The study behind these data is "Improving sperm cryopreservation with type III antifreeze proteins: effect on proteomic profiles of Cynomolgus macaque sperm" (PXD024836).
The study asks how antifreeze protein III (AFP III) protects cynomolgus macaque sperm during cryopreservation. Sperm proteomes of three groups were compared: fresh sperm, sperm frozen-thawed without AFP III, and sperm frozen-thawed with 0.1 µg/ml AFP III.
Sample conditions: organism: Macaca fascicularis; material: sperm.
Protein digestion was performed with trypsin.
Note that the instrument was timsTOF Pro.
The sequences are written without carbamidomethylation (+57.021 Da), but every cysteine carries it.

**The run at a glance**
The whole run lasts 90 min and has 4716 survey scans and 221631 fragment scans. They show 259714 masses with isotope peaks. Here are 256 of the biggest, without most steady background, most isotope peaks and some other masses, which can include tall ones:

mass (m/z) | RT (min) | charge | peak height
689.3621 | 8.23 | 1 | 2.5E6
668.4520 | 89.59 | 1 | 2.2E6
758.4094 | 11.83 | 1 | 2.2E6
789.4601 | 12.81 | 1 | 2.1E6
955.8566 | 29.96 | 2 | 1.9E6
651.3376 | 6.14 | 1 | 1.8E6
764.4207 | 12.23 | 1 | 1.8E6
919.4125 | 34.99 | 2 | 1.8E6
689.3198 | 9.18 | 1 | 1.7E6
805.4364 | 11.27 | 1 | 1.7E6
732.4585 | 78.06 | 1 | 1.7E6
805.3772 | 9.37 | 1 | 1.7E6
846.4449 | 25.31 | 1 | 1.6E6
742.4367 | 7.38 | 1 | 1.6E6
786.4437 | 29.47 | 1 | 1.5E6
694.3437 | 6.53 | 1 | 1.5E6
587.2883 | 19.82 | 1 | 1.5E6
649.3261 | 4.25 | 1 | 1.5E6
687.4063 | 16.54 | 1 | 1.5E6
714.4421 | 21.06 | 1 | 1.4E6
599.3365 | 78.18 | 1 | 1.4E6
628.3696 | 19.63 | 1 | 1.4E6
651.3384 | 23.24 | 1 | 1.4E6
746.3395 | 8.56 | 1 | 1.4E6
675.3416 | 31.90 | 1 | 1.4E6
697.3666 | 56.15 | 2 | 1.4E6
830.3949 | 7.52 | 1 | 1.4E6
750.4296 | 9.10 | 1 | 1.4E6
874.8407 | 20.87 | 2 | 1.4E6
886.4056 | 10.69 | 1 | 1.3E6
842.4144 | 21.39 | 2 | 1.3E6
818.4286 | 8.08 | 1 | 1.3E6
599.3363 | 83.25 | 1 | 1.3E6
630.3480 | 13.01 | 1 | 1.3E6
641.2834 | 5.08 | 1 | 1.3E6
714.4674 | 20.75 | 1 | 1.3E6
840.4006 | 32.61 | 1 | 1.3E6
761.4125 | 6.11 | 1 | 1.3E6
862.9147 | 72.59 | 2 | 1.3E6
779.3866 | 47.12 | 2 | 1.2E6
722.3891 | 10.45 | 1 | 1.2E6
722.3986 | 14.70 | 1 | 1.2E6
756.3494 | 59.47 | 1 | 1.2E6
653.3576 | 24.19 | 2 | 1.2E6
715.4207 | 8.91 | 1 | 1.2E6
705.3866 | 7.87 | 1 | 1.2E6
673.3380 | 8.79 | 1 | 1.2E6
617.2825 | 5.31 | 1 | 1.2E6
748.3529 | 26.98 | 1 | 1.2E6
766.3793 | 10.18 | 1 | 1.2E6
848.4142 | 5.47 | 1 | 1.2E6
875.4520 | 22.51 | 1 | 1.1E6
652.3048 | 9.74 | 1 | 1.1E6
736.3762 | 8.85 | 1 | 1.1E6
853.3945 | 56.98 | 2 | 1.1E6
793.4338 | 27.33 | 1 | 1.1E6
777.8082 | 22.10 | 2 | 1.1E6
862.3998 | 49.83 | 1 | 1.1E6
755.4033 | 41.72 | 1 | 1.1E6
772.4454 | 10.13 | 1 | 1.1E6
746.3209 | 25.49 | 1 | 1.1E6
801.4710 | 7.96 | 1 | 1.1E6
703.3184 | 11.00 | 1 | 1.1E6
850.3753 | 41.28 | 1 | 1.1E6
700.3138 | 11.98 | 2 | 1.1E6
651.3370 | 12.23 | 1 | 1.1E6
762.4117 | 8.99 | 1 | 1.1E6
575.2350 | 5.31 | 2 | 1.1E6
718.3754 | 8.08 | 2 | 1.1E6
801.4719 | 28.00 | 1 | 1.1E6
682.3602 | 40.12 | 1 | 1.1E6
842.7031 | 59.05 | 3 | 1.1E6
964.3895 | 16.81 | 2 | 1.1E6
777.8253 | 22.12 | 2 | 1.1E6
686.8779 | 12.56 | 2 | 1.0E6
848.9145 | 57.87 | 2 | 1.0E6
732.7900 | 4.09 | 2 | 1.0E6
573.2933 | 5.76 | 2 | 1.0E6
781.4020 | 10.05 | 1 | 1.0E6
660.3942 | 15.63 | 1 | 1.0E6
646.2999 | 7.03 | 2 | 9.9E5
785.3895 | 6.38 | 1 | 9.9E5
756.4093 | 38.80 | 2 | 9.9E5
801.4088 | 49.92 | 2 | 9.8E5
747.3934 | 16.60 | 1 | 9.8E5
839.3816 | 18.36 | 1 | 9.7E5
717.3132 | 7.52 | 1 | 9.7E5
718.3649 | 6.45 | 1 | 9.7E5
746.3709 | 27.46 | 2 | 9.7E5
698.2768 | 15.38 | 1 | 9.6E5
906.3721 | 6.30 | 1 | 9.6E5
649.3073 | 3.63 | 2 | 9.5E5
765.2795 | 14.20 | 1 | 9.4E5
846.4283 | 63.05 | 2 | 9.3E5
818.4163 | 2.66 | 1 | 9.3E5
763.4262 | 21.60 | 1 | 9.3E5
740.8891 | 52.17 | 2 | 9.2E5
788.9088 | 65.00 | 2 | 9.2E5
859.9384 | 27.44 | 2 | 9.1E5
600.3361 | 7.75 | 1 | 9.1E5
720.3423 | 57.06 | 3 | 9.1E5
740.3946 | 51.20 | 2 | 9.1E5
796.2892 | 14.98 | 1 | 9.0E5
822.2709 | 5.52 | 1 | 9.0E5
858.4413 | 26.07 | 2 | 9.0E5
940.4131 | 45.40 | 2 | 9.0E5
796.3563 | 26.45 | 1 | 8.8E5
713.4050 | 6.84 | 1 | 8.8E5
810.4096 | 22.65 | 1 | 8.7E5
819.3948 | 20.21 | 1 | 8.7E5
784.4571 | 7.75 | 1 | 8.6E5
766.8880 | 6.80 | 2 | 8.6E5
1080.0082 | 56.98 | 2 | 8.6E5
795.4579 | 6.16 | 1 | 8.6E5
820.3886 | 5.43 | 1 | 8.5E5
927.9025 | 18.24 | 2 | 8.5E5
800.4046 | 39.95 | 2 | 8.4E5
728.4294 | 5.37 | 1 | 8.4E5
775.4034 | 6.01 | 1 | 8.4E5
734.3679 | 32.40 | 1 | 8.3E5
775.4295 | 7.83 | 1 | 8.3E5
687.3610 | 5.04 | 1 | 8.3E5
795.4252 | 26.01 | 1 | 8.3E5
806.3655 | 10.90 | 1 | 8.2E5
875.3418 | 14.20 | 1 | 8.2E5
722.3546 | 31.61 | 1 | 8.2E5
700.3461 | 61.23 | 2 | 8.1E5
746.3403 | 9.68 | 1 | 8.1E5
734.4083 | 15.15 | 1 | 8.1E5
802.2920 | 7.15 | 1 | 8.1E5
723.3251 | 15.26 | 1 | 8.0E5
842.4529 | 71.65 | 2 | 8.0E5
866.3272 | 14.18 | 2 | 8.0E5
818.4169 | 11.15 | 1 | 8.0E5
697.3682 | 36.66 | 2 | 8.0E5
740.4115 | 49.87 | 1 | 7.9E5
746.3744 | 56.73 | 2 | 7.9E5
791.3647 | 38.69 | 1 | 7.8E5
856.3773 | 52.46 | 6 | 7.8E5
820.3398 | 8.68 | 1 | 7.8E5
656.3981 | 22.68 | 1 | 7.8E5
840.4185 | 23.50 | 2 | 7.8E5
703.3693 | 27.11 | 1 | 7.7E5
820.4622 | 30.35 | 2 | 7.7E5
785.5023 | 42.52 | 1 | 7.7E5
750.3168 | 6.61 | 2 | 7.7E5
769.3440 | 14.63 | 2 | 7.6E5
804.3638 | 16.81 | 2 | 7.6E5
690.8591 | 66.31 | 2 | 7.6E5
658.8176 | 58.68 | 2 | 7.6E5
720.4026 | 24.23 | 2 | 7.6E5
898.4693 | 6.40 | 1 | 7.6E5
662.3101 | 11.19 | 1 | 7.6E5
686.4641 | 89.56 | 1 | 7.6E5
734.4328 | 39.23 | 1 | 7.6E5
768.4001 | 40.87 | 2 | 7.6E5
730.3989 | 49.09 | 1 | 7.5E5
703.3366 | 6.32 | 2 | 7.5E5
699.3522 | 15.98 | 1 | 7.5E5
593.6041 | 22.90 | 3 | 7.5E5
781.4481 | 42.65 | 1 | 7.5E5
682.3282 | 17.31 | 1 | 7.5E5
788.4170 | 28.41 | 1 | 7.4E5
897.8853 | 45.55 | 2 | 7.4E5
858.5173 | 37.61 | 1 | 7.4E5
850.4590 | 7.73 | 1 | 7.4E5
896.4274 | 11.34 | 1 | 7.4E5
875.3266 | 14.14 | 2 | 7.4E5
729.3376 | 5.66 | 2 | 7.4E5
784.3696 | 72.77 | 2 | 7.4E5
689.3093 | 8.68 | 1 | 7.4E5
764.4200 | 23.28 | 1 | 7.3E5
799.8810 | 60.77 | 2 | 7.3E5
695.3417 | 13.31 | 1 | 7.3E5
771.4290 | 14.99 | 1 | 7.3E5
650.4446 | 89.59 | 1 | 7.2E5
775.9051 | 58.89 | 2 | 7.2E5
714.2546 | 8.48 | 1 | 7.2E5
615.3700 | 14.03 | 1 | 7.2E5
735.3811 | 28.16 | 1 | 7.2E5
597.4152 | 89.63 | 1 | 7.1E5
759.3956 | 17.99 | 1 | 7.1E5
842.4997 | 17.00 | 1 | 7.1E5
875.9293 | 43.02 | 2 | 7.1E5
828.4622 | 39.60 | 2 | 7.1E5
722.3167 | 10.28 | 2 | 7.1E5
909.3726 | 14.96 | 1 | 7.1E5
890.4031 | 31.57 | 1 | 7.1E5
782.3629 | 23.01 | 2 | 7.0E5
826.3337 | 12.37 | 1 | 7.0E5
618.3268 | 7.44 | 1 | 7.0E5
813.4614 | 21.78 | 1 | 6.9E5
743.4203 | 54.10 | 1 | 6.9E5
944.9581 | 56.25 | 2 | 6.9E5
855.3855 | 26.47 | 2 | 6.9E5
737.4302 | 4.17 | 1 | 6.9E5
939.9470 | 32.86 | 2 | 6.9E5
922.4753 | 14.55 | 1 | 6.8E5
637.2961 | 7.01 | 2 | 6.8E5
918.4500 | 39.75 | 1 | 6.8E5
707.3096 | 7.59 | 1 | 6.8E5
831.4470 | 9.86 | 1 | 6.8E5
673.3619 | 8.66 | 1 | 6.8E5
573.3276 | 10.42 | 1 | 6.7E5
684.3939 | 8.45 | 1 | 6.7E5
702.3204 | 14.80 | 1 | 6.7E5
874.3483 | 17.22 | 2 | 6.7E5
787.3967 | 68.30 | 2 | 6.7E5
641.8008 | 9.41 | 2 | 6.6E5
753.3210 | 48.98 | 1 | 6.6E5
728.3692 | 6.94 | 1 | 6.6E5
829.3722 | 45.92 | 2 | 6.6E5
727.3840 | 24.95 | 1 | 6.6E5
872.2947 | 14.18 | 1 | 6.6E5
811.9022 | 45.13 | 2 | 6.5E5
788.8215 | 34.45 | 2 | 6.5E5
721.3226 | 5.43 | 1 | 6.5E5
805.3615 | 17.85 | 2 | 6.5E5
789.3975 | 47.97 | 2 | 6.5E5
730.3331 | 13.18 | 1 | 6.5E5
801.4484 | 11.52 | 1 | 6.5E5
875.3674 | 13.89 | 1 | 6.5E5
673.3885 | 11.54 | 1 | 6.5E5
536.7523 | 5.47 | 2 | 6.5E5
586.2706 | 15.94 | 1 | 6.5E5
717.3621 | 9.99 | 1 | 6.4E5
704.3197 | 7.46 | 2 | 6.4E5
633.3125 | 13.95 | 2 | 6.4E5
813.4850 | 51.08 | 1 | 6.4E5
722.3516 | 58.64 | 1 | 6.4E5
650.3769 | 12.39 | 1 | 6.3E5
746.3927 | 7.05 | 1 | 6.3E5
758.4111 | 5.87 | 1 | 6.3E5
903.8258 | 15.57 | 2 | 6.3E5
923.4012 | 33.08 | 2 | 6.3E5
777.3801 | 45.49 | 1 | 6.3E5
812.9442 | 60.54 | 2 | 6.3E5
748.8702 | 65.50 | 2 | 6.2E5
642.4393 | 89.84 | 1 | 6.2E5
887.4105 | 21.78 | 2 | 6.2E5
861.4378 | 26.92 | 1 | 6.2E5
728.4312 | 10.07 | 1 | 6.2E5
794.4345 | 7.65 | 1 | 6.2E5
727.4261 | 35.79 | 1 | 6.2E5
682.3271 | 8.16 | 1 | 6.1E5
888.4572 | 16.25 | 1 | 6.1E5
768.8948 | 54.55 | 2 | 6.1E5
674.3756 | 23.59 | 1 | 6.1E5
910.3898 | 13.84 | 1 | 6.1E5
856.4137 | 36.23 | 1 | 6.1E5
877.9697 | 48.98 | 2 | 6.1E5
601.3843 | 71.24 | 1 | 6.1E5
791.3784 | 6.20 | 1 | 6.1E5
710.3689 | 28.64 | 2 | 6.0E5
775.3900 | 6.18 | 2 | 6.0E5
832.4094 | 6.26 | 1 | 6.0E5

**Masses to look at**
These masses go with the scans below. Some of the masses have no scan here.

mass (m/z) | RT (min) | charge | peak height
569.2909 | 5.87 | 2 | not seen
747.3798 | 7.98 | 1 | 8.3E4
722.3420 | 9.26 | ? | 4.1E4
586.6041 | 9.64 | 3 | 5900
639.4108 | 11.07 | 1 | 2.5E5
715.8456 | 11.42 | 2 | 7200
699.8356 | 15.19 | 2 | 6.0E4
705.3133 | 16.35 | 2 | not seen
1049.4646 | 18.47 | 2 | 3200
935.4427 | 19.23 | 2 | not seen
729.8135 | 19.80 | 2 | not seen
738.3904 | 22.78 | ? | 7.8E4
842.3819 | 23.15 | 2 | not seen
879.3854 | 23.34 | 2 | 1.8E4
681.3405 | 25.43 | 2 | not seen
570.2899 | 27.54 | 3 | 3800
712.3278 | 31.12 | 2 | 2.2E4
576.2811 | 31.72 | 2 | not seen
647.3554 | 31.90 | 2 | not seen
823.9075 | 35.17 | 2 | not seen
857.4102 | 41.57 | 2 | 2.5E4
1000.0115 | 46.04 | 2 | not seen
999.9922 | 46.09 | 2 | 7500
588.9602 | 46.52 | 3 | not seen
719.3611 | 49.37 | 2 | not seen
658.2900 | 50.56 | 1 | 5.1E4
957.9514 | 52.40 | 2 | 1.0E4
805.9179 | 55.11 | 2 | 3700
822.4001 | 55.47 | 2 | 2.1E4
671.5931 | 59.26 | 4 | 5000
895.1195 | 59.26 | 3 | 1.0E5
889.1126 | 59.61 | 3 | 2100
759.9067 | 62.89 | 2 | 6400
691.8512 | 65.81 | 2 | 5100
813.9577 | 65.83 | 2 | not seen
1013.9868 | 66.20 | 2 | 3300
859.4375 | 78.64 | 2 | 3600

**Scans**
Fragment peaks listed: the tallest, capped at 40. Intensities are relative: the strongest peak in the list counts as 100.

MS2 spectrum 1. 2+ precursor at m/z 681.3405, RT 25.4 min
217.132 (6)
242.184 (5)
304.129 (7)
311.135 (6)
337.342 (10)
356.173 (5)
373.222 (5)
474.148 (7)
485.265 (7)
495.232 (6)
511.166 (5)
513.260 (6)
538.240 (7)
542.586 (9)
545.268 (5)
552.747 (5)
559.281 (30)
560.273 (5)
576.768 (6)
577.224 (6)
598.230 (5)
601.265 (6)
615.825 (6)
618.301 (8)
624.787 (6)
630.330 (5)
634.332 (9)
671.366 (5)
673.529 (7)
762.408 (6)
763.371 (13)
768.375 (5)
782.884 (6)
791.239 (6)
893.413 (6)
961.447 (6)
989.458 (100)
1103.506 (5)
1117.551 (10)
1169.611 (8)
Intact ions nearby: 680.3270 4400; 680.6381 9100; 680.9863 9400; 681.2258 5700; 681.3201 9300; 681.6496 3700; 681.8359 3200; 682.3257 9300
Putative IDs: {"MLKPEEVLSCR": "confident, 99%"}
Peak assignments:
| m/z | ion |
|---|---|
| 217.132 | a2 |
| 242.184 | internal LK |
| 356.173 | b6-NH3²⁺ |
| 373.222 | b3 |
| 495.232 | y8²⁺ |
| 559.281 | y9²⁺ |
| 615.825 | y10²⁺ |
| 634.332 | y5 |
| 763.371 | y6 |
| 989.458 | y8 |
| 1117.551 | y9 |

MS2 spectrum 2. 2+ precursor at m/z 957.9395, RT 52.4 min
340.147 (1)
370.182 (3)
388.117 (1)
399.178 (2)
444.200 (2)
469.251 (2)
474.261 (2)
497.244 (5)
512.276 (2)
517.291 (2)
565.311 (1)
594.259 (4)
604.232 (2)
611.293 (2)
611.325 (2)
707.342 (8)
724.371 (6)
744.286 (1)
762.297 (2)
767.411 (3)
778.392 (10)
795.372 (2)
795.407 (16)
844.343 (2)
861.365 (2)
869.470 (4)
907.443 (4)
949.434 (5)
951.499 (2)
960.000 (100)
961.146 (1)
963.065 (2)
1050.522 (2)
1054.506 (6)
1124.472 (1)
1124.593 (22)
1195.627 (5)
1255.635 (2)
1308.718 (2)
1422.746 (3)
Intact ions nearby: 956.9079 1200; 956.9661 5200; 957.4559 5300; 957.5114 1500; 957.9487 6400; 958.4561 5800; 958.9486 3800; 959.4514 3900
Putative IDs: {"INESCGTVFENFIQEK": "probable, 85%"}
Peak assignments:
| m/z | ion |
|---|---|
| 340.147 | b3-NH3 |
| 444.200 | b4 |
| 517.291 | y4 |
| 604.232 | b5 |
| 744.286 | b7-H2O |
| 762.297 | b7 |
| 778.392 | y6 |
| 844.343 | b8-NH3 |
| 861.365 | b8 |
| 907.443 | y7 |
| 1054.506 | y8 |

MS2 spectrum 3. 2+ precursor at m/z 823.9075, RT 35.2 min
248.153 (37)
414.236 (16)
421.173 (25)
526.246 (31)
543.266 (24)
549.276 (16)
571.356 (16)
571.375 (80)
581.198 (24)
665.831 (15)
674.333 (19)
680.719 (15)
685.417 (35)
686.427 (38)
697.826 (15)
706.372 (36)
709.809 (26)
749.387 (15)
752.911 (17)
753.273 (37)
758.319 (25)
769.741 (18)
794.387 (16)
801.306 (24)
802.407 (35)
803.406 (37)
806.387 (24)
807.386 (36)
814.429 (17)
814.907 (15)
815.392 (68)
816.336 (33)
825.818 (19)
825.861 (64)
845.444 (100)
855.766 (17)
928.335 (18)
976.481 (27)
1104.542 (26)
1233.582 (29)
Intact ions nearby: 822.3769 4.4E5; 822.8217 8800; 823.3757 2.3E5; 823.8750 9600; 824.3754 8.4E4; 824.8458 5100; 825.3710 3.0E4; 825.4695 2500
Putative IDs: {"K[+43.0058]ELEQMCNPIITK": "probable, 90%"}
Peak assignments:
| m/z | ion |
|---|---|
| 526.246 | b4-NH3 |
| 543.266 | b4 |
| 571.375 | y5 |
| 685.417 | y6 |
| 814.907 | precursor-H2O²⁺ |
| 815.392 | precursor-NH3²⁺ |
| 845.444 | y7 |
| 976.481 | y8 |
| 1104.542 | y9 |
| 1233.582 | y10 |

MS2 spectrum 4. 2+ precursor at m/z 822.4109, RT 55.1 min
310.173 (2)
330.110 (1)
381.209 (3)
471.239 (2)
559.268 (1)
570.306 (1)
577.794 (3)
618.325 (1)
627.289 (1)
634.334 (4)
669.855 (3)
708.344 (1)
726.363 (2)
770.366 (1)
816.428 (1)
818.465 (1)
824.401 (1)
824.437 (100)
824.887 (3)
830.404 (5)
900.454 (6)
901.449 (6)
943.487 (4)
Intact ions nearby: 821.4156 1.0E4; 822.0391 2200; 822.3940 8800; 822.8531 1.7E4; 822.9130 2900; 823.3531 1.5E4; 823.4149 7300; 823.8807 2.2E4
Putative IDs: {"LEDISSVPFGHLDSK": "possible, 60%"}
Peak assignments:
| m/z | ion |
|---|---|
| 471.239 | b4 |
| 627.289 | b6-H2O |
| 726.363 | b7-H2O |
| 900.454 | y8 |
| 901.449 | y8 13C |

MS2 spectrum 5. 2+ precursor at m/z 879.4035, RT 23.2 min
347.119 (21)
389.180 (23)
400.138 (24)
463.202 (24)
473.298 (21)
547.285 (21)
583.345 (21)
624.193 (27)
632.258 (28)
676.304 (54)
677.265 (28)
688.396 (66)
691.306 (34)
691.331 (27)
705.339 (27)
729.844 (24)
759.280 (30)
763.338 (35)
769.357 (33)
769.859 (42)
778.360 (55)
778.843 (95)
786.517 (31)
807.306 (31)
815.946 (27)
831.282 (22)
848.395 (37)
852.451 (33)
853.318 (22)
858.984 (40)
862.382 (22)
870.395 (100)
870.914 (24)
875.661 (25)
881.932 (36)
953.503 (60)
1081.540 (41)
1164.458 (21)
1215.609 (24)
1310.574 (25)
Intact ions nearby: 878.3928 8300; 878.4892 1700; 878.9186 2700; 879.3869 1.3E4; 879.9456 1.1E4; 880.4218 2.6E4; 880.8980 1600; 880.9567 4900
Putative IDs: {"TTWCQETYSQTKPK": "possible, 55%"}
Peak assignments:
| m/z | ion |
|---|---|
| 389.180 | b3 |
| 473.298 | y4 |
| 583.345 | y5-H2O |
| 676.304 | y11-H2O²⁺ |
| 677.265 | b5 |
| 688.396 | y6 |
| 769.357 | y12-H2O²⁺ |
| 769.859 | y12-NH3²⁺ |
| 778.360 | y12²⁺ |
| 870.395 | precursor-H2O²⁺ |
| 1081.540 | y9 |

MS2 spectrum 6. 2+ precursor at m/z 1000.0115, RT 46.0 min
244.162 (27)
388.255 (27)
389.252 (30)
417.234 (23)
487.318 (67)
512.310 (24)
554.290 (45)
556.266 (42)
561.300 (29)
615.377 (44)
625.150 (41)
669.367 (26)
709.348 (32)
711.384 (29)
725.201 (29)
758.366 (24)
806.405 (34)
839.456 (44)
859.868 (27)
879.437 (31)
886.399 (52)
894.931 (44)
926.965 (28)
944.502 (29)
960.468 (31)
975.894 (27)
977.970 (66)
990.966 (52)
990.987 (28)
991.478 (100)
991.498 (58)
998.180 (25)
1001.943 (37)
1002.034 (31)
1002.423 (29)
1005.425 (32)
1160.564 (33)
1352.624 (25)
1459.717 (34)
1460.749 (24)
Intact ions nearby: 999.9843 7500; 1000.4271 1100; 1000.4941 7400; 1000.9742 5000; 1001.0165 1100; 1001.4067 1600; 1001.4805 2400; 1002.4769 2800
Putative IDs: {"LQGLQEGLESDDVQVQIK": "probable, 90%"}
Peak assignments:
| m/z | ion |
|---|---|
| 388.255 | y3 |
| 487.318 | y4 |
| 615.377 | y5 |
| 669.367 | b6 |
| 709.348 | b7-NH3 |
| 839.456 | b8 |
| 879.437 | y16²⁺ |
| 944.502 | y8 |
| 991.498 | precursor-NH3²⁺ |
| 1160.564 | y10 |
| 1459.717 | y13 |

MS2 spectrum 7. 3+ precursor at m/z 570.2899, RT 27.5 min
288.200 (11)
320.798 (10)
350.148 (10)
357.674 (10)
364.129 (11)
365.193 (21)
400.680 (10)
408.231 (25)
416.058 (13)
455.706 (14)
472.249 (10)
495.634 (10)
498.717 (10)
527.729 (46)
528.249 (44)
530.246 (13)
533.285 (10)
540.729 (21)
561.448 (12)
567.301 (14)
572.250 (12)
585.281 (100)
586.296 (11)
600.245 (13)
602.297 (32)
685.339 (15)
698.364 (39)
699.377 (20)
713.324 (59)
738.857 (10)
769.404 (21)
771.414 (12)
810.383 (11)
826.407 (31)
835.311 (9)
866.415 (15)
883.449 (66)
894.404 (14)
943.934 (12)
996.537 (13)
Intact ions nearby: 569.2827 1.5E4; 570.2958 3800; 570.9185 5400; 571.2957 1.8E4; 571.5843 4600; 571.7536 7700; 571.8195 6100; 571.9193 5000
Putative IDs: {"HINYGQLNALCHIR": "confident, 99%"}
Peak assignments:
| m/z | ion |
|---|---|
| 288.200 | y2 |
| 365.193 | b3 |
| 408.231 | y3-NH3 |
| 528.249 | b4 |
| 585.281 | b5 |
| 698.364 | y5 |
| 713.324 | b6 |
| 769.404 | y6 |
| 826.407 | b7 |
| 866.415 | y7-NH3 |
| 883.449 | y7 |
| 996.537 | y8 |

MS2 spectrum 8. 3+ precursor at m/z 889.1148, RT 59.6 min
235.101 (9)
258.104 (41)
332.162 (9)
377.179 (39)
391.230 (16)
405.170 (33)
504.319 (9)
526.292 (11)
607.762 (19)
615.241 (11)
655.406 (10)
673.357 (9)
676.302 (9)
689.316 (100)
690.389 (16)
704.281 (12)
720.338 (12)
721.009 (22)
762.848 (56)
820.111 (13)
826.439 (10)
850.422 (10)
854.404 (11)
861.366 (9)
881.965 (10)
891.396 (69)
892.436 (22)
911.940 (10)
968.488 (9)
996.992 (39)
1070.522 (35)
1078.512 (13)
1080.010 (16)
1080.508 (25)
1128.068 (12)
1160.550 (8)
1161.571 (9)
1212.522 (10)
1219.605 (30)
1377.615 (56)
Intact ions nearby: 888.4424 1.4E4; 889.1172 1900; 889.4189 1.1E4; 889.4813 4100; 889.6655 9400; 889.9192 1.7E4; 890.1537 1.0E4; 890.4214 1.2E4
Putative IDs: {"VQGQLFGILT[-18.0106]TAAQEGGHNDGVETIK": "unlikely, 10%", "VQGQLFGILTT[-18.0106]AAQEGGHNDGVETIK": "unlikely, 10%", "VQGQLFGILTTAAQEGGHNDGVET[-18.0106]IK": "unlikely, 5%"}
These differ only in where the modification sits.
Peak assignments for the leading candidate:
| m/z | ion |
|---|---|
| 526.292 | b5 |
| 673.357 | b6 |
| 826.439 | b8-NH3 |
| 911.940 | y18²⁺ |
| 968.488 | y19²⁺ |
| 996.992 | y20²⁺ |
| 1070.522 | y21²⁺ |
| 1080.010 | b22-NH3²⁺ |
| 1080.508 | b22-NH3²⁺ 13C |
| 1219.605 | y24²⁺ |

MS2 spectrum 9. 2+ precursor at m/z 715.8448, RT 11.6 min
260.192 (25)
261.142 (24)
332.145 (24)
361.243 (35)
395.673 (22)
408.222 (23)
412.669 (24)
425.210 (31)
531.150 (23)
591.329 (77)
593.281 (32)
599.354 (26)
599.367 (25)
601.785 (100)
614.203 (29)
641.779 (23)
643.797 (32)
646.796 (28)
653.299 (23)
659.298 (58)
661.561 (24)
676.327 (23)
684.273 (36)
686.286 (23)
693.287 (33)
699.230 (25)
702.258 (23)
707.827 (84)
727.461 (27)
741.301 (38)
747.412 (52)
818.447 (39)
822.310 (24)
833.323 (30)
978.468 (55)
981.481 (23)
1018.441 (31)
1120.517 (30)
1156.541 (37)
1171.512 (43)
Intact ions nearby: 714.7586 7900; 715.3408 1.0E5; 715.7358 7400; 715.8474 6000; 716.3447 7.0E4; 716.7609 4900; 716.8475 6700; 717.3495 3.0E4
Putative IDs: {"LDSHCAGVTETLK": "confident, 99%"}
Peak assignments:
| m/z | ion |
|---|---|
| 260.192 | y2 |
| 361.243 | y3 |
| 591.329 | y5 |
| 593.281 | y11-NH3²⁺ |
| 601.785 | y11²⁺ |
| 659.298 | y12²⁺ |
| 684.273 | b6 |
| 741.301 | b7 |
| 747.412 | y7 |
| 818.447 | y8 |
| 978.468 | y9 |
| 1171.512 | b11 |

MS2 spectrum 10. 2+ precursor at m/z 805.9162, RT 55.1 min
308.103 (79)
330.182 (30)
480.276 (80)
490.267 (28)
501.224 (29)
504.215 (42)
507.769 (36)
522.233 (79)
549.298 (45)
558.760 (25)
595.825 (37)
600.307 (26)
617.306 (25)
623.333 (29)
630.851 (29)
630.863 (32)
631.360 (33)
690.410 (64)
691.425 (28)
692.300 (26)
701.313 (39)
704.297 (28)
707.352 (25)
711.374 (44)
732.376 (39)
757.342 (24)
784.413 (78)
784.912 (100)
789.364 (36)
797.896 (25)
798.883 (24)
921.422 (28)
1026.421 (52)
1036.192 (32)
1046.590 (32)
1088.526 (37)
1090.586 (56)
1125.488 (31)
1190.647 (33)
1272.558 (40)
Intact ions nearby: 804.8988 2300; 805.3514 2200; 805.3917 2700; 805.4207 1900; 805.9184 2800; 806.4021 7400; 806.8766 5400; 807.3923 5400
Putative IDs: {"FCLTGGK[+43.0058]NPIGYLK": "unlikely, 30%"}
Peak assignments:
| m/z | ion |
|---|---|
| 308.103 | b2 |
| 480.276 | y4 |
| 501.224 | b9-NH3²⁺ |
| 504.215 | b4-H2O |
| 522.233 | b4 |
| 595.825 | y11²⁺ |
| 690.410 | y6 |
| 732.376 | y13²⁺ |
| 789.364 | b7-H2O |
| 921.422 | b8 |
| 1190.647 | y11 |

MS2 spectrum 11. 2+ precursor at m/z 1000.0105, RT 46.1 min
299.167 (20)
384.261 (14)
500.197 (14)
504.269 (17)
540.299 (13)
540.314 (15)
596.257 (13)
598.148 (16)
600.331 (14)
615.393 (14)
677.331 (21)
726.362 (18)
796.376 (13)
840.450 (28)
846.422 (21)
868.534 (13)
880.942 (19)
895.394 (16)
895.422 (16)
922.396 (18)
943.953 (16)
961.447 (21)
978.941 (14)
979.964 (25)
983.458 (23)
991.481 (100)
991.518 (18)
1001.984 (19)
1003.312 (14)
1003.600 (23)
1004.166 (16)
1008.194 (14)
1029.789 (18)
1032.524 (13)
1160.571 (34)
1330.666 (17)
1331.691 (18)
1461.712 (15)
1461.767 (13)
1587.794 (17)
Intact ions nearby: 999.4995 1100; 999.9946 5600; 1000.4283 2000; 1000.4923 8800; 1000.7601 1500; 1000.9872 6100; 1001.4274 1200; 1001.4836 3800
Putative IDs: {"LQGLQEGLESDDVQVQIK": "probable, 90%"}
Peak assignments:
| m/z | ion |
|---|---|
| 299.167 | b3 |
| 540.314 | b5 |
| 615.393 | y5 |
| 991.518 | precursor-NH3²⁺ |
| 1160.571 | y10 |
| 1330.666 | y12 |
| 1587.794 | y14 |

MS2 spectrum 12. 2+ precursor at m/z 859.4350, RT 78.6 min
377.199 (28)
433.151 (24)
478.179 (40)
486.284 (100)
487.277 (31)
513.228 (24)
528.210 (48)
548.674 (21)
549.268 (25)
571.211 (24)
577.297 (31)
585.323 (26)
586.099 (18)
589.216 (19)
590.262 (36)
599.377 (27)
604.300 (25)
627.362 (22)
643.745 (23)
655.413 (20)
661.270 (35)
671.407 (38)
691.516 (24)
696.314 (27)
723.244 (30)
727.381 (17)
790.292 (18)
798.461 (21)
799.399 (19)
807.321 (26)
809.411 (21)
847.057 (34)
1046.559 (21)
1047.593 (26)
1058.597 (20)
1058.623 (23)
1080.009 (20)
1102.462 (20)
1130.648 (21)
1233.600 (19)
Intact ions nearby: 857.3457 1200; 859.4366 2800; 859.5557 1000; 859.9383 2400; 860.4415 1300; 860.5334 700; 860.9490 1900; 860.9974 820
Putative IDs: {"DLDNMAFLQALPLEK": "probable, 90%"}
Peak assignments:
| m/z | ion |
|---|---|
| 486.284 | y4 |
| 571.211 | b5-H2O |
| 589.216 | b5 |
| 599.377 | y5 |
| 790.292 | b7-NH3 |
| 798.461 | y7 |
| 807.321 | b7 |
| 1058.623 | y9 |
| 1102.462 | b10-NH3 |

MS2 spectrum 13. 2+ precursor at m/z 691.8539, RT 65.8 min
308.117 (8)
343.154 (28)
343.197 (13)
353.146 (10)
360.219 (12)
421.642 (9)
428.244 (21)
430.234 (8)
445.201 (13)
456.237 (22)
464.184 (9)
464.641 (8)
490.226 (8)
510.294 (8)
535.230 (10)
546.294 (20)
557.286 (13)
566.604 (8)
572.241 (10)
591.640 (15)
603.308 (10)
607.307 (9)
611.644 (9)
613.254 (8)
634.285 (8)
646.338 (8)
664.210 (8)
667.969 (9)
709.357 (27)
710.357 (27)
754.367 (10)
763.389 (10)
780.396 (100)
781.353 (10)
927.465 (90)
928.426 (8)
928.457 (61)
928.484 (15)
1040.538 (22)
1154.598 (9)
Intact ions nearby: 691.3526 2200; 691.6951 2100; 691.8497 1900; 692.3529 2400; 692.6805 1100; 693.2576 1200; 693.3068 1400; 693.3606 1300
Putative IDs: {"LDNLFAYWNVK": "confident, 99%"}
Peak assignments:
| m/z | ion |
|---|---|
| 343.154 | b3 |
| 343.197 | y3-NH3 |
| 360.219 | y3 |
| 428.244 | a4 |
| 456.237 | b4 |
| 464.184 | internal YWN |
| 490.226 | internal DNLF |
| 546.294 | y4 |
| 603.308 | b5 |
| 709.357 | y5 |
| 780.396 | y6 |
| 927.465 | y7 |
| 1040.538 | y8 |
| 1154.598 | y9 |

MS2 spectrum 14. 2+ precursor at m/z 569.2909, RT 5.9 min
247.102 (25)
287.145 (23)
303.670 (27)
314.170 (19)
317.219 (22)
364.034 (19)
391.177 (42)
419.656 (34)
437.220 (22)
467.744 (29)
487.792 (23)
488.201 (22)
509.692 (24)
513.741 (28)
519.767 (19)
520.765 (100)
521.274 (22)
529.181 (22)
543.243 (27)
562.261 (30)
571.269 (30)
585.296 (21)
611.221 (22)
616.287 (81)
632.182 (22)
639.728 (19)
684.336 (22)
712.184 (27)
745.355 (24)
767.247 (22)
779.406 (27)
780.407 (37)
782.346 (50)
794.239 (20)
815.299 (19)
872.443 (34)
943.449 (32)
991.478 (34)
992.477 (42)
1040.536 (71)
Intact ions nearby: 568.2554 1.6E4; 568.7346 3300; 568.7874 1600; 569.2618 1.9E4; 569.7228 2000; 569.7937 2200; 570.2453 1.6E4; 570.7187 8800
Putative IDs: {"PPAGAKPQEDK": "probable, 95%"}
Peak assignments:
| m/z | ion |
|---|---|
| 391.177 | y3 |
| 520.765 | y10²⁺ |
| 616.287 | y5 |
| 872.443 | y8 |
| 991.478 | b10 |
| 992.477 | b10 13C |
| 1040.536 | y10 |

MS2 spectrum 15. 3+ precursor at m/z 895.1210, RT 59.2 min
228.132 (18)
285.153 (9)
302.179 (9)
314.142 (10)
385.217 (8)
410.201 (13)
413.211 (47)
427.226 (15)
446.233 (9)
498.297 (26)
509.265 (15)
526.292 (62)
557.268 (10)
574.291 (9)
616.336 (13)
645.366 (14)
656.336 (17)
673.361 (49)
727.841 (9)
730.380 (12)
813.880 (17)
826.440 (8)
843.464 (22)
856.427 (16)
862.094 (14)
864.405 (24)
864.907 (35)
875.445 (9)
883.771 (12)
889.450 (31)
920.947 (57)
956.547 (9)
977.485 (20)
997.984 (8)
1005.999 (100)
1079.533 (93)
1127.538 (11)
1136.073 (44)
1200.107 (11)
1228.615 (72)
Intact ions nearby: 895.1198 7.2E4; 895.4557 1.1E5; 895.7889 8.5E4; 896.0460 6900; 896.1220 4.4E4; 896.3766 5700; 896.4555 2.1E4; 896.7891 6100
Putative IDs: {"VQGQLFGILTTAAQEGGHNDGVETIK": "probable, 90%"}
Peak assignments:
| m/z | ion |
|---|---|
| 228.132 | b2 |
| 285.153 | b3 |
| 314.142 | internal QGQ |
| 385.217 | a4 |
| 413.211 | b4 |
| 427.226 | internal QGQL |
| 446.233 | internal GQLF |
| 498.297 | a5 |
| 509.265 | b5-NH3 |
| 526.292 | b5 |
| 645.366 | a6 |
| 656.336 | b6-NH3 |
| 673.361 | b6 |
| 727.841 | y14²⁺ |
| 730.380 | b7 |
| 813.880 | y16²⁺ |
| 826.440 | b8-NH3 |
| 843.464 | b8 |
| 862.094 | y25³⁺ |
| 864.405 | y17²⁺ |
| 864.907 | y17²⁺ 13C |
| 875.445 | y8 |
| 889.450 | precursor-NH3³⁺ |
| 920.947 | y18²⁺ |
| 956.547 | b9 |
| 977.485 | y19²⁺ |
| 1005.999 | y20²⁺ |
| 1079.533 | y21²⁺ |
| 1136.073 | y22²⁺ |
| 1200.107 | y23²⁺ |
| 1228.615 | y24²⁺ |

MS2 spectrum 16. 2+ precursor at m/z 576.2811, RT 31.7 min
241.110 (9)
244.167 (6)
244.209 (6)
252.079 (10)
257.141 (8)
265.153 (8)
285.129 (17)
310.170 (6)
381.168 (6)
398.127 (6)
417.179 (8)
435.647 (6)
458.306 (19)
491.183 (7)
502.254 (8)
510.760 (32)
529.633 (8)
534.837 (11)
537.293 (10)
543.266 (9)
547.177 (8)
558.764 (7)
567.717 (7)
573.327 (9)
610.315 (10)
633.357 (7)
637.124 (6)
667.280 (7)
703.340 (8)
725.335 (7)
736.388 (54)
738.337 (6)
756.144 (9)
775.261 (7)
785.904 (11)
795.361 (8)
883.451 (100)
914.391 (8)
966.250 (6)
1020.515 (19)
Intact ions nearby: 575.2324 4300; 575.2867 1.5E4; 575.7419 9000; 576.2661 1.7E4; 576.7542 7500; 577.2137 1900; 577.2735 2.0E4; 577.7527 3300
Putative IDs: {"MHFYDVIAR": "confident, 99%"}
Peak assignments:
| m/z | ion |
|---|---|
| 241.110 | a2 |
| 285.129 | internal HF |
| 458.306 | y4 |
| 510.760 | y8²⁺ |
| 573.327 | y5 |
| 736.388 | y6 |
| 883.451 | y7 |
| 1020.515 | y8 |

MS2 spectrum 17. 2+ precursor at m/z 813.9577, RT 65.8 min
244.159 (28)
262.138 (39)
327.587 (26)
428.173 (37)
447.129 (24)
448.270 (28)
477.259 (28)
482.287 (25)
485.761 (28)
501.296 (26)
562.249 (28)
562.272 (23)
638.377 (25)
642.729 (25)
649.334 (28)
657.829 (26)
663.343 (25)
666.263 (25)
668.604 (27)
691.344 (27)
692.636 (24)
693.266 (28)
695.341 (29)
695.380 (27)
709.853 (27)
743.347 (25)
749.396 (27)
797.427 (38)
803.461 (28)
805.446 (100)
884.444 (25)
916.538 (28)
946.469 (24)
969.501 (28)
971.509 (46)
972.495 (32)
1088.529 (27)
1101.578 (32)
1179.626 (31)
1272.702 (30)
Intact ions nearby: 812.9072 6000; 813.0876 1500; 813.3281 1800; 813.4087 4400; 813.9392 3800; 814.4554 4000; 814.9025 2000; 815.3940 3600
Putative IDs: {"QLIQNNLFEIGIPK": "possible, 50%"}
Peak assignments:
| m/z | ion |
|---|---|
| 638.377 | y6-H2O |
| 803.461 | y7 |
| 805.446 | precursor-NH3²⁺ |
| 916.538 | y8 |
| 1272.702 | y11 |

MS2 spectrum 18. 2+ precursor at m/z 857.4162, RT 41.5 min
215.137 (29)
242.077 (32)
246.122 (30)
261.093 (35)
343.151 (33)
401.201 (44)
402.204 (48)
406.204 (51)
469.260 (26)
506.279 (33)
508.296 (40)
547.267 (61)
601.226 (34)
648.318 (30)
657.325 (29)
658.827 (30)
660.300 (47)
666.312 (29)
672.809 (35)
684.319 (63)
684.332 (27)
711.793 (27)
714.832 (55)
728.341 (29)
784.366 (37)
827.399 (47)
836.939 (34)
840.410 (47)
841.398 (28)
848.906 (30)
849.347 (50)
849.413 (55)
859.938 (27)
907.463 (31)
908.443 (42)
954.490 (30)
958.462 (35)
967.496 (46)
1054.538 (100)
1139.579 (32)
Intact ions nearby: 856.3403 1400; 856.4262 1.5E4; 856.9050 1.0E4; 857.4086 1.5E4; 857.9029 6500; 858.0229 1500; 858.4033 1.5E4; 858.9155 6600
Putative IDs: {"ATLDMQSGIIHAAEEK": "possible, 60%"}
Peak assignments:
| m/z | ion |
|---|---|
| 401.201 | b4 |
| 547.267 | y5 |
| 648.318 | y12-H2O²⁺ |
| 657.325 | y12²⁺ |
| 660.300 | b6 |
| 666.312 | y6-H2O |
| 684.332 | y6 |
| 714.832 | y13²⁺ |
| 784.366 | b15²⁺ |
| 848.906 | precursor-NH3²⁺ |
| 849.413 | precursor-NH3²⁺ 13C |
| 967.496 | y9 |
| 1054.538 | y10 |

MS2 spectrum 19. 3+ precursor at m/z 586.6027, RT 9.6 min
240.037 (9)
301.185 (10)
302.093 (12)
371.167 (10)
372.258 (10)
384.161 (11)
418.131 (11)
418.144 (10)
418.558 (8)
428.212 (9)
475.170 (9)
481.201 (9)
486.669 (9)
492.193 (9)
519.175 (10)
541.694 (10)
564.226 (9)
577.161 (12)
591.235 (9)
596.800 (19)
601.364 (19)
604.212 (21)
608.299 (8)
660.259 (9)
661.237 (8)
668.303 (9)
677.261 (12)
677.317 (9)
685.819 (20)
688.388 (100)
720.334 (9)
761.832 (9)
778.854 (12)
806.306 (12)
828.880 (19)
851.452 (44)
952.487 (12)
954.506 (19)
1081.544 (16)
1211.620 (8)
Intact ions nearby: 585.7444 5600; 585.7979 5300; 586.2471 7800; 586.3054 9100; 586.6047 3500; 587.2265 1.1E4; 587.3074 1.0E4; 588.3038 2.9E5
Putative IDs: {"TTWCQETYSQTKPK": "confident, 99%"}
Peak assignments:
| m/z | ion |
|---|---|
| 301.185 | y5²⁺ |
| 371.167 | b3-H2O |
| 372.258 | y3 |
| 475.170 | internal WCQ |
| 596.800 | y10-NH3²⁺ |
| 601.364 | y5 |
| 604.212 | internal WCQE |
| 677.261 | b5 |
| 688.388 | y6 |
| 806.306 | b6 |
| 828.880 | y13²⁺ |
| 851.452 | y7 |
| 952.487 | y8 |
| 1081.544 | y9 |

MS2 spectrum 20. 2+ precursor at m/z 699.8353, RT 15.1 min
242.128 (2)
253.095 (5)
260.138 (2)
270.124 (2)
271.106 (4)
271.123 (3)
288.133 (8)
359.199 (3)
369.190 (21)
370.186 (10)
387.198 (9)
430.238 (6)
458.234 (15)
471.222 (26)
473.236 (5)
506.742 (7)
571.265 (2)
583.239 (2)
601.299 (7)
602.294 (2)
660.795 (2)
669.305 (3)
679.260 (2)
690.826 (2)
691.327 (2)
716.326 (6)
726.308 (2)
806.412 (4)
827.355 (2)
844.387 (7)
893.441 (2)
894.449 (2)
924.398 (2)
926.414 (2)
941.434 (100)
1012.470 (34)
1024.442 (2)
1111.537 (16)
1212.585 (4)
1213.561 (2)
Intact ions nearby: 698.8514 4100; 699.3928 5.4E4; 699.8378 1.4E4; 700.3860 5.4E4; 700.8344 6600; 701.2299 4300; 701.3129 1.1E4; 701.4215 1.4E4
Putative IDs: {"WTVAPQDQNPSR": "confident, 99%"}
Peak assignments:
| m/z | ion |
|---|---|
| 260.138 | a2 |
| 270.124 | b2-H2O |
| 288.133 | b2 |
| 359.199 | y3 |
| 369.190 | b3-H2O |
| 387.198 | b3 |
| 430.238 | a4 |
| 458.234 | b4 |
| 471.222 | y8²⁺ |
| 473.236 | y4 |
| 506.742 | y9²⁺ |
| 583.239 | internal PQDQN |
| 601.299 | y5 |
| 690.826 | precursor-H2O²⁺ |
| 691.327 | precursor-NH3²⁺ |
| 716.326 | y6 |
| 827.355 | y7-NH3 |
| 844.387 | y7 |
| 924.398 | y8-NH3 |
| 941.434 | y8 |
| 1012.470 | y9 |
| 1111.537 | y10 |
| 1212.585 | y11 |

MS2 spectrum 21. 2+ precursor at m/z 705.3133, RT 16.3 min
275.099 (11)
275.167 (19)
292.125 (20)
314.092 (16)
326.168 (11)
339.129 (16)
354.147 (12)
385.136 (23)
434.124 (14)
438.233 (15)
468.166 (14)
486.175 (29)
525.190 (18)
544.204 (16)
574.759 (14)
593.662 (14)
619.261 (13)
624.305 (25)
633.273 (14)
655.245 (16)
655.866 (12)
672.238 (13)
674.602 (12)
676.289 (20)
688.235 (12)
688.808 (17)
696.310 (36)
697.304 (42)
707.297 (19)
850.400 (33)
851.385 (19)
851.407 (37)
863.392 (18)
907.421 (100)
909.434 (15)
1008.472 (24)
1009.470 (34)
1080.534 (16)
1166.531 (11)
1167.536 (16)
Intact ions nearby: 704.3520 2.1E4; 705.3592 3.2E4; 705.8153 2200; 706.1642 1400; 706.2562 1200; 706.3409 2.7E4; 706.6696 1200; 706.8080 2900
Putative IDs: {"QDSATGPEWYQK": "confident, 99%"}
Peak assignments:
| m/z | ion |
|---|---|
| 275.167 | y2 |
| 314.092 | b3-NH3 |
| 385.136 | b4-NH3 |
| 438.233 | y3 |
| 486.175 | b5-NH3 |
| 574.759 | y10-H2O²⁺ |
| 624.305 | y4 |
| 696.310 | precursor-H2O²⁺ |
| 850.400 | y6 |
| 907.421 | y7 |
| 1008.472 | y8 |
| 1166.531 | y10 |
| 1167.536 | y10 13C |

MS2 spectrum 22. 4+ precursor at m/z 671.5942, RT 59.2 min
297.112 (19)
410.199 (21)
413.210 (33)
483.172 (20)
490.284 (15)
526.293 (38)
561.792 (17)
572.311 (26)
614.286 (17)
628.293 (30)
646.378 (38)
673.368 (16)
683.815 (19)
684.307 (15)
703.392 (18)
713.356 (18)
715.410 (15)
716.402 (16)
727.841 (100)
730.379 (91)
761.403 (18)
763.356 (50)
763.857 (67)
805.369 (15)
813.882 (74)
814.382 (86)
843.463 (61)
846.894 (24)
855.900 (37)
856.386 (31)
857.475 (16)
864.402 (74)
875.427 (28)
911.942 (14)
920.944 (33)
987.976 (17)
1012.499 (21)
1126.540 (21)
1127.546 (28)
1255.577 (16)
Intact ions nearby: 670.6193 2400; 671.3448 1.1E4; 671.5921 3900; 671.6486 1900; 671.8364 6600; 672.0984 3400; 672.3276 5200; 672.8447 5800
The same neutral mass as scan 15, in a different charge state and at about the same time. Shared peaks include scan 15's b6, b7, b8, y8, y14²⁺, y16²⁺, y17²⁺ and y18²⁺.
Putative IDs: {"VQGQLFGILTTAAQEGGHNDGVETIK": "confident, 99%"}
Peak assignments:
| m/z | ion |
|---|---|
| 413.210 | b4 |
| 490.284 | y4 |
| 526.293 | b5 |
| 628.293 | y12²⁺ |
| 646.378 | y6 |
| 673.368 | b6 |
| 683.815 | y13-NH3²⁺ |
| 713.356 | b7-NH3 |
| 727.841 | y14²⁺ |
| 730.379 | b7 |
| 761.403 | y7 |
| 763.356 | y15²⁺ |
| 763.857 | y15²⁺ 13C |
| 805.369 | y16-NH3²⁺ |
| 813.882 | y16²⁺ |
| 814.382 | y16²⁺ 13C |
| 843.463 | b8 |
| 855.900 | y17-NH3²⁺ |
| 864.402 | y17²⁺ |
| 875.427 | y8 |
| 911.942 | y18-H2O²⁺ |
| 920.944 | y18²⁺ |
| 1012.499 | y9 |
| 1126.540 | y11 |
| 1127.546 | y22-NH3²⁺ |
| 1255.577 | y12 |

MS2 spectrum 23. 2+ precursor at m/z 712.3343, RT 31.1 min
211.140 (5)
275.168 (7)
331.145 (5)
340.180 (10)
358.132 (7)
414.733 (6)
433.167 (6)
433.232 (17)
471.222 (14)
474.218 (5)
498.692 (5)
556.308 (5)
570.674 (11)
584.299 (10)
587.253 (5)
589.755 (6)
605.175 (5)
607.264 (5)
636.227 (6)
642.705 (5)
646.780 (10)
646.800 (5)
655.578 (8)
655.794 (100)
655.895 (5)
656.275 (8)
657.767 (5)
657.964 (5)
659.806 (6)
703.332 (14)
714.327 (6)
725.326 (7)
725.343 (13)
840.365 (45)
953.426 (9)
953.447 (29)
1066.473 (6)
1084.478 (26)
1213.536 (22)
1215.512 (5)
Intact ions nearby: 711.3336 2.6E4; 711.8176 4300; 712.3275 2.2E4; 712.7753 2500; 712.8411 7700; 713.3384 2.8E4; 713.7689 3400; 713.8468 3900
Putative IDs: {"IPEMIDYEGTQK": "confident, 99%"}
Peak assignments:
| m/z | ion |
|---|---|
| 211.140 | b2 |
| 275.168 | y2 |
| 340.180 | b3 |
| 433.232 | y4 |
| 471.222 | b4 |
| 556.308 | a5 |
| 584.299 | b5 |
| 607.264 | y10²⁺ |
| 646.800 | y11-H2O²⁺ |
| 655.794 | y11²⁺ |
| 703.332 | precursor-H2O²⁺ |
| 725.343 | y6 |
| 840.365 | y7 |
| 953.447 | y8 |
| 1066.473 | y9-H2O |
| 1084.478 | y9 |
| 1213.536 | y10 |

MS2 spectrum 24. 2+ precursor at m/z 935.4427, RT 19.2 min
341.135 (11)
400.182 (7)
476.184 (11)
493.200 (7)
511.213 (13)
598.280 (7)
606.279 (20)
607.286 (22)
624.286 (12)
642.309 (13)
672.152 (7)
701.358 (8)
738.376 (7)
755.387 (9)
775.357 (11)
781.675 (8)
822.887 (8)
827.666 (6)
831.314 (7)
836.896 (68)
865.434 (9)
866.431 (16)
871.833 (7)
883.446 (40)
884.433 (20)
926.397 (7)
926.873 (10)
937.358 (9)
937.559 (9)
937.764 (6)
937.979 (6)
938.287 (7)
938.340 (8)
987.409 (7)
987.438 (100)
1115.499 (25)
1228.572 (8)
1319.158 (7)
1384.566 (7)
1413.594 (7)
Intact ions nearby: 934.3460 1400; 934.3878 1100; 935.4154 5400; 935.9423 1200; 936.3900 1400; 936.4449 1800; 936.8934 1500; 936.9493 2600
Putative IDs: {"EPNSTILQPDGGTEQGAR": "possible, 60%"}
Peak assignments:
| m/z | ion |
|---|---|
| 400.182 | internal PNST |
| 511.213 | b5-H2O |
| 606.279 | y12-NH3²⁺ |
| 624.286 | b6-H2O |
| 642.309 | b6 |
| 738.376 | b7-NH3 |
| 755.387 | b7 |
| 775.357 | y8 |
| 865.434 | b8-H2O |
| 866.431 | b8-NH3 |
| 883.446 | b8 |
| 987.438 | y10 |
| 1115.499 | y11 |
| 1228.572 | y12 |

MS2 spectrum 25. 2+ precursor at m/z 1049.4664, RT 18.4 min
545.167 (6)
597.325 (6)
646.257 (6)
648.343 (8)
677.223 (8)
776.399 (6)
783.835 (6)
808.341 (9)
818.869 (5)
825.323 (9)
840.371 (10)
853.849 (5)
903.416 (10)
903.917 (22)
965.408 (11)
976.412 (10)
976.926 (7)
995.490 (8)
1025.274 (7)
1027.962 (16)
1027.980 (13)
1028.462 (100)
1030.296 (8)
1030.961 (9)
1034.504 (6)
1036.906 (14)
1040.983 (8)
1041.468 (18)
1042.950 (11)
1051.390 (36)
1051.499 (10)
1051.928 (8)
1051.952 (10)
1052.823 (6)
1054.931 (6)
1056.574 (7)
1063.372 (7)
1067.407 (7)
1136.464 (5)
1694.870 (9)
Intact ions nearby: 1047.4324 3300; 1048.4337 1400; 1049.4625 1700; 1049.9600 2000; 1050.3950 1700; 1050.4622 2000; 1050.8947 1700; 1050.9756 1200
Putative IDs: {"YEKPQCQSDWQCLGKK[+43.0058]": "unlikely, 25%", "YEKPQCQSDWQCLGK[+43.0058]K": "unlikely, 15%"}
These differ only in where the modification sits.
Peak assignments for the leading candidate:
| m/z | ion |
|---|---|
| 648.343 | y5 |
| 776.399 | y6 |
| 853.849 | b13-NH3²⁺ |
| 903.416 | y14²⁺ |
| 903.917 | y14²⁺ 13C |
| 1040.983 | precursor-NH3²⁺ |
| 1136.464 | b9 |

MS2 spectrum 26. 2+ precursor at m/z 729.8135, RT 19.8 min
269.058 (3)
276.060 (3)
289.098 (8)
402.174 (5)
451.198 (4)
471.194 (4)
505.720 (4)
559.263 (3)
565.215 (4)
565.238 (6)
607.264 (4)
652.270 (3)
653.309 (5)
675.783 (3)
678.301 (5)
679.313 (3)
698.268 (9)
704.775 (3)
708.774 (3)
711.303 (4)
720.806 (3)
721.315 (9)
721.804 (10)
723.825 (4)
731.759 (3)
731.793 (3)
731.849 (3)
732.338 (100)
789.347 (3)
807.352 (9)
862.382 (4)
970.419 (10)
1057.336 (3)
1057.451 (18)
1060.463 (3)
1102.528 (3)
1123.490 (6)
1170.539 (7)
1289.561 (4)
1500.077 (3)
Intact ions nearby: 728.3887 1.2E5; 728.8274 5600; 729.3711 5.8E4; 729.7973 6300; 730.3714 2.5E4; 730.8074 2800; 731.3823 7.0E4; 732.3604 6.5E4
Putative IDs: {"CQLSYELNCSGK": "confident, 99%"}
Peak assignments:
| m/z | ion |
|---|---|
| 289.098 | b2 |
| 402.174 | b3 |
| 451.198 | y4 |
| 471.194 | b4-H2O |
| 565.238 | y5 |
| 652.270 | b5 |
| 720.806 | precursor-H2O²⁺ |
| 721.315 | precursor-NH3²⁺ |
| 789.347 | y7-H2O |
| 807.352 | y7 |
| 970.419 | y8 |
| 1057.451 | y9 |
| 1170.539 | y10 |

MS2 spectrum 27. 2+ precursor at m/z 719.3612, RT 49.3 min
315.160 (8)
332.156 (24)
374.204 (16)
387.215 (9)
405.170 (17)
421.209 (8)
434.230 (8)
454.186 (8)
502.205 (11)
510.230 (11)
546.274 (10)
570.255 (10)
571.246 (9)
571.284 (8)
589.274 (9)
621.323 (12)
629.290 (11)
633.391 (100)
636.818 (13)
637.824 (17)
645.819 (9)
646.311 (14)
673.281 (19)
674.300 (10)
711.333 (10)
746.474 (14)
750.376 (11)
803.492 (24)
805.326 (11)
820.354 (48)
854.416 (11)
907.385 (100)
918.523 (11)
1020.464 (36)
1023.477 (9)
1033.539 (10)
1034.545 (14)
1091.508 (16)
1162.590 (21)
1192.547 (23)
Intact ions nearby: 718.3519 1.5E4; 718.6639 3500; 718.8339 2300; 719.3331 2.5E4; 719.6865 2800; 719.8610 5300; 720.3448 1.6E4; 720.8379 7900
Putative IDs: {"FQEDDGIPLYLK": "confident, 99%"}
Peak assignments:
| m/z | ion |
|---|---|
| 374.204 | internal PLY |
| 405.170 | b3 |
| 633.391 | y5 |
| 636.818 | y11-H2O²⁺ |
| 645.819 | y11²⁺ |
| 746.474 | y6 |
| 803.492 | y7 |
| 805.326 | b7 |
| 918.523 | y8 |
| 1033.539 | y9 |
| 1162.590 | y10 |

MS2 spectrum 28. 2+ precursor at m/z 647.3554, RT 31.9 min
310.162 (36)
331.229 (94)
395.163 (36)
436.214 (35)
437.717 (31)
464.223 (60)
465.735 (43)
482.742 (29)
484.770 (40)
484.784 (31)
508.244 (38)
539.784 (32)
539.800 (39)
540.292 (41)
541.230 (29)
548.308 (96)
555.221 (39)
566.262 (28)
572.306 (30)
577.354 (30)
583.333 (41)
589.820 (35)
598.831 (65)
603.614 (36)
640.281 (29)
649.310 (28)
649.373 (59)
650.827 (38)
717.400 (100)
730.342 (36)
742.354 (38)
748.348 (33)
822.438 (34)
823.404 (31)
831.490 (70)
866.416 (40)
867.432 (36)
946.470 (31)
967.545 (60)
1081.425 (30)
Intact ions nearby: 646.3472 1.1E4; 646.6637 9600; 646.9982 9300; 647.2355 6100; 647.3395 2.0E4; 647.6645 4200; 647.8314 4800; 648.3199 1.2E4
Putative IDs: {"PTQHLDISALAK": "confident, 99%"}
Peak assignments:
| m/z | ion |
|---|---|
| 331.229 | y3 |
| 437.717 | b8-H2O²⁺ |
| 464.223 | b4 |
| 539.800 | y10-NH3²⁺ |
| 548.308 | y10²⁺ |
| 589.820 | y11-H2O²⁺ |
| 598.831 | y11²⁺ |
| 717.400 | y7 |
| 946.470 | b9-NH3 |
| 967.545 | y9 |

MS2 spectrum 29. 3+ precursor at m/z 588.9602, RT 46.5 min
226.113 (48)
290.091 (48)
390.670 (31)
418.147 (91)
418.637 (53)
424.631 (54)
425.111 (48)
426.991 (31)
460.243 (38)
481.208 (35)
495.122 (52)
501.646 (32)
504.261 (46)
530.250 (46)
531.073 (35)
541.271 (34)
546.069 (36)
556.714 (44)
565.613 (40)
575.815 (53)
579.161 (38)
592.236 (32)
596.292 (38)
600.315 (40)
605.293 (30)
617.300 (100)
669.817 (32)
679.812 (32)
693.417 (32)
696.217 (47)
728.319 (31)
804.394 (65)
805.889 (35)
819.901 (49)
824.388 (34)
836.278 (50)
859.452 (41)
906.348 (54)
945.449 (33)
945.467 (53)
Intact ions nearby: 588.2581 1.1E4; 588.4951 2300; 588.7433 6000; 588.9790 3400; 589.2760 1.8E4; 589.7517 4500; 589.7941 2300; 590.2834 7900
Putative IDs: {"KNLAEEYLHYLSER": "possible, 50%"}
Peak assignments:
| m/z | ion |
|---|---|
| 541.271 | b9-NH3²⁺ |
| 596.292 | y9-H2O²⁺ |
| 605.293 | y9²⁺ |
| 669.817 | y10²⁺ |
| 804.394 | y6 |

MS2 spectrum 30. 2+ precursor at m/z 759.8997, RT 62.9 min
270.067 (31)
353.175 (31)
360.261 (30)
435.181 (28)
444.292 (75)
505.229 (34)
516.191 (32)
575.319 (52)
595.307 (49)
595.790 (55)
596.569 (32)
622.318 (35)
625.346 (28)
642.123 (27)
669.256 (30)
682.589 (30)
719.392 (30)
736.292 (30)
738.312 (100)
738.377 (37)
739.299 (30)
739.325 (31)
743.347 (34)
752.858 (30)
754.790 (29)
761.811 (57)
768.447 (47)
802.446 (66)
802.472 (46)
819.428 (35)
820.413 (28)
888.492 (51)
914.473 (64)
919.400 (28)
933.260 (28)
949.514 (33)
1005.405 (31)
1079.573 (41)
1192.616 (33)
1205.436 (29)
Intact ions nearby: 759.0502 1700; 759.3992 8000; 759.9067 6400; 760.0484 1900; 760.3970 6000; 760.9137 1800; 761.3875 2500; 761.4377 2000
Putative IDs: {"LAAADQFNIMGIVR": "likely, 75%"}
Peak assignments:
| m/z | ion |
|---|---|
| 444.292 | y4 |
| 802.472 | y7 |
| 949.514 | y8 |
| 1192.616 | y10 |

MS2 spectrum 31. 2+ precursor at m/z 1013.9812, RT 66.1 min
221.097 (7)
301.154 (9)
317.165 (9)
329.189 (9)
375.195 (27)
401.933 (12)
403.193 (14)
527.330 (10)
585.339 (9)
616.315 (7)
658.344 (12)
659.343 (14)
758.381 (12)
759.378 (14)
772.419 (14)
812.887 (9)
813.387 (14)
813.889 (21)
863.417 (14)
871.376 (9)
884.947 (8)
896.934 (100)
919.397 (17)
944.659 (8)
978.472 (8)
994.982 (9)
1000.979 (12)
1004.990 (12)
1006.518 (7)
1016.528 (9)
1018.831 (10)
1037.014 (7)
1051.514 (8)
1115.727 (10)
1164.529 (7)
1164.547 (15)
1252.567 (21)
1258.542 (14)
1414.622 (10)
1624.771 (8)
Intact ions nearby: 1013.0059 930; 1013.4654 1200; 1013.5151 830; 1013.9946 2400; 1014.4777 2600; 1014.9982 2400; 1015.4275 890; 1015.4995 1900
Putative IDs: {"SFPAPLYSDDYLSLEGPR": "probable, 90%"}
Peak assignments:
| m/z | ion |
|---|---|
| 329.189 | y3 |
| 375.195 | a4 |
| 403.193 | b4 |
| 658.344 | y6 |
| 758.381 | b7-H2O |
| 812.887 | y14²⁺ |
| 813.387 | y14²⁺ 13C |
| 813.889 | y14²⁺ 13C2 |
| 863.417 | b8 |
| 896.934 | y16²⁺ |
| 1004.990 | precursor-H2O²⁺ |
| 1164.547 | y10 |
| 1414.622 | y12 |
| 1624.771 | y14 |

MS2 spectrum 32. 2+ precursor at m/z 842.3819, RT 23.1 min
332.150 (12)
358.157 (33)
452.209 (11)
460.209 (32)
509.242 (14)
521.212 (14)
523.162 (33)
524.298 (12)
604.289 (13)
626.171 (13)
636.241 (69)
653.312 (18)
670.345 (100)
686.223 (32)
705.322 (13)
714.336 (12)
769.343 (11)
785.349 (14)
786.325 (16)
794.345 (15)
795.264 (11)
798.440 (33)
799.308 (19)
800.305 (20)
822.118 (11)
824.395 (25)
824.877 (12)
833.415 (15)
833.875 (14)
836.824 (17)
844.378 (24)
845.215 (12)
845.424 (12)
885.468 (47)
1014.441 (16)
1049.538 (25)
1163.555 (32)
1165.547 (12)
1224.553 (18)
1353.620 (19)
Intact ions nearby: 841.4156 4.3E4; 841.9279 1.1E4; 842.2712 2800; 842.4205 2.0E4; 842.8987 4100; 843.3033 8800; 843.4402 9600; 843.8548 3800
Putative IDs: {"IDEYDYSKPIQGQQ": "confident, 99%"}
Peak assignments:
| m/z | ion |
|---|---|
| 332.150 | y3 |
| 358.157 | b3 |
| 460.209 | y4 |
| 521.212 | b4 |
| 523.162 | internal DEYD |
| 636.241 | b5 |
| 653.312 | y6-NH3 |
| 670.345 | y6 |
| 705.322 | b12²⁺ |
| 769.343 | b13²⁺ |
| 798.440 | y7 |
| 799.308 | b6 |
| 800.305 | b6 13C |
| 833.875 | precursor-NH3²⁺ |
| 885.468 | y8 |
| 1014.441 | b8 |
| 1163.555 | y10 |
| 1224.553 | b10 |

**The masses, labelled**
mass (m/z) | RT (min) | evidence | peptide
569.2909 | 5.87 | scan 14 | PPAGAKPQEDK
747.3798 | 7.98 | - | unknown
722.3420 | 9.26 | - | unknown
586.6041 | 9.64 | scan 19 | TTWCQETYSQTKPK
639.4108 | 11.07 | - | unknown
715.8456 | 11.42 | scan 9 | LDSHCAGVTETLK
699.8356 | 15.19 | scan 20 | WTVAPQDQNPSR
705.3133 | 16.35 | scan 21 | QDSATGPEWYQK
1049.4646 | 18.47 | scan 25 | YEKPQCQSDWQCLGKK[+43.0058] (only a guess)
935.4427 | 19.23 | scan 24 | EPNSTILQPDGGTEQGAR (uncertain)
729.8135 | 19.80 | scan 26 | CQLSYELNCSGK
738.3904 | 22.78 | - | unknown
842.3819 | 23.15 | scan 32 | IDEYDYSKPIQGQQ
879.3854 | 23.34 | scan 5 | TTWCQETYSQTKPK (uncertain)
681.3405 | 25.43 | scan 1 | MLKPEEVLSCR
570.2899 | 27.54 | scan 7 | HINYGQLNALCHIR
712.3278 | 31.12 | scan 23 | IPEMIDYEGTQK
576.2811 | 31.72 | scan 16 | MHFYDVIAR
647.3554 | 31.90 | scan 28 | PTQHLDISALAK
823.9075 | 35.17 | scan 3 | K[+43.0058]ELEQMCNPIITK
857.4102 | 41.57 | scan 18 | ATLDMQSGIIHAAEEK (uncertain)
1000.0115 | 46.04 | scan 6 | LQGLQEGLESDDVQVQIK
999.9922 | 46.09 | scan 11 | LQGLQEGLESDDVQVQIK
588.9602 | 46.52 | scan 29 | KNLAEEYLHYLSER (uncertain)
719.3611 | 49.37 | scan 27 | FQEDDGIPLYLK
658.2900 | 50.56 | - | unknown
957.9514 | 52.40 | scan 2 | INESCGTVFENFIQEK
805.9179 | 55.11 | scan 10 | FCLTGGK[+43.0058]NPIGYLK (only a guess)
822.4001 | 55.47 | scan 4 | LEDISSVPFGHLDSK (uncertain)
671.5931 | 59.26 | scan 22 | VQGQLFGILTTAAQEGGHNDGVETIK
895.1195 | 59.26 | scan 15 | VQGQLFGILTTAAQEGGHNDGVETIK
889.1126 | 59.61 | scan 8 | VQGQLFGILT[-18.0106]TAAQEGGHNDGVETIK (only a guess)
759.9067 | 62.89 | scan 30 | LAAADQFNIMGIVR (uncertain)
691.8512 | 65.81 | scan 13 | LDNLFAYWNVK
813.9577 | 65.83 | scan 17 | QLIQNNLFEIGIPK (uncertain)
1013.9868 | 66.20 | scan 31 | SFPAPLYSDDYLSLEGPR
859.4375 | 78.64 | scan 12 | DLDNMAFLQALPLEK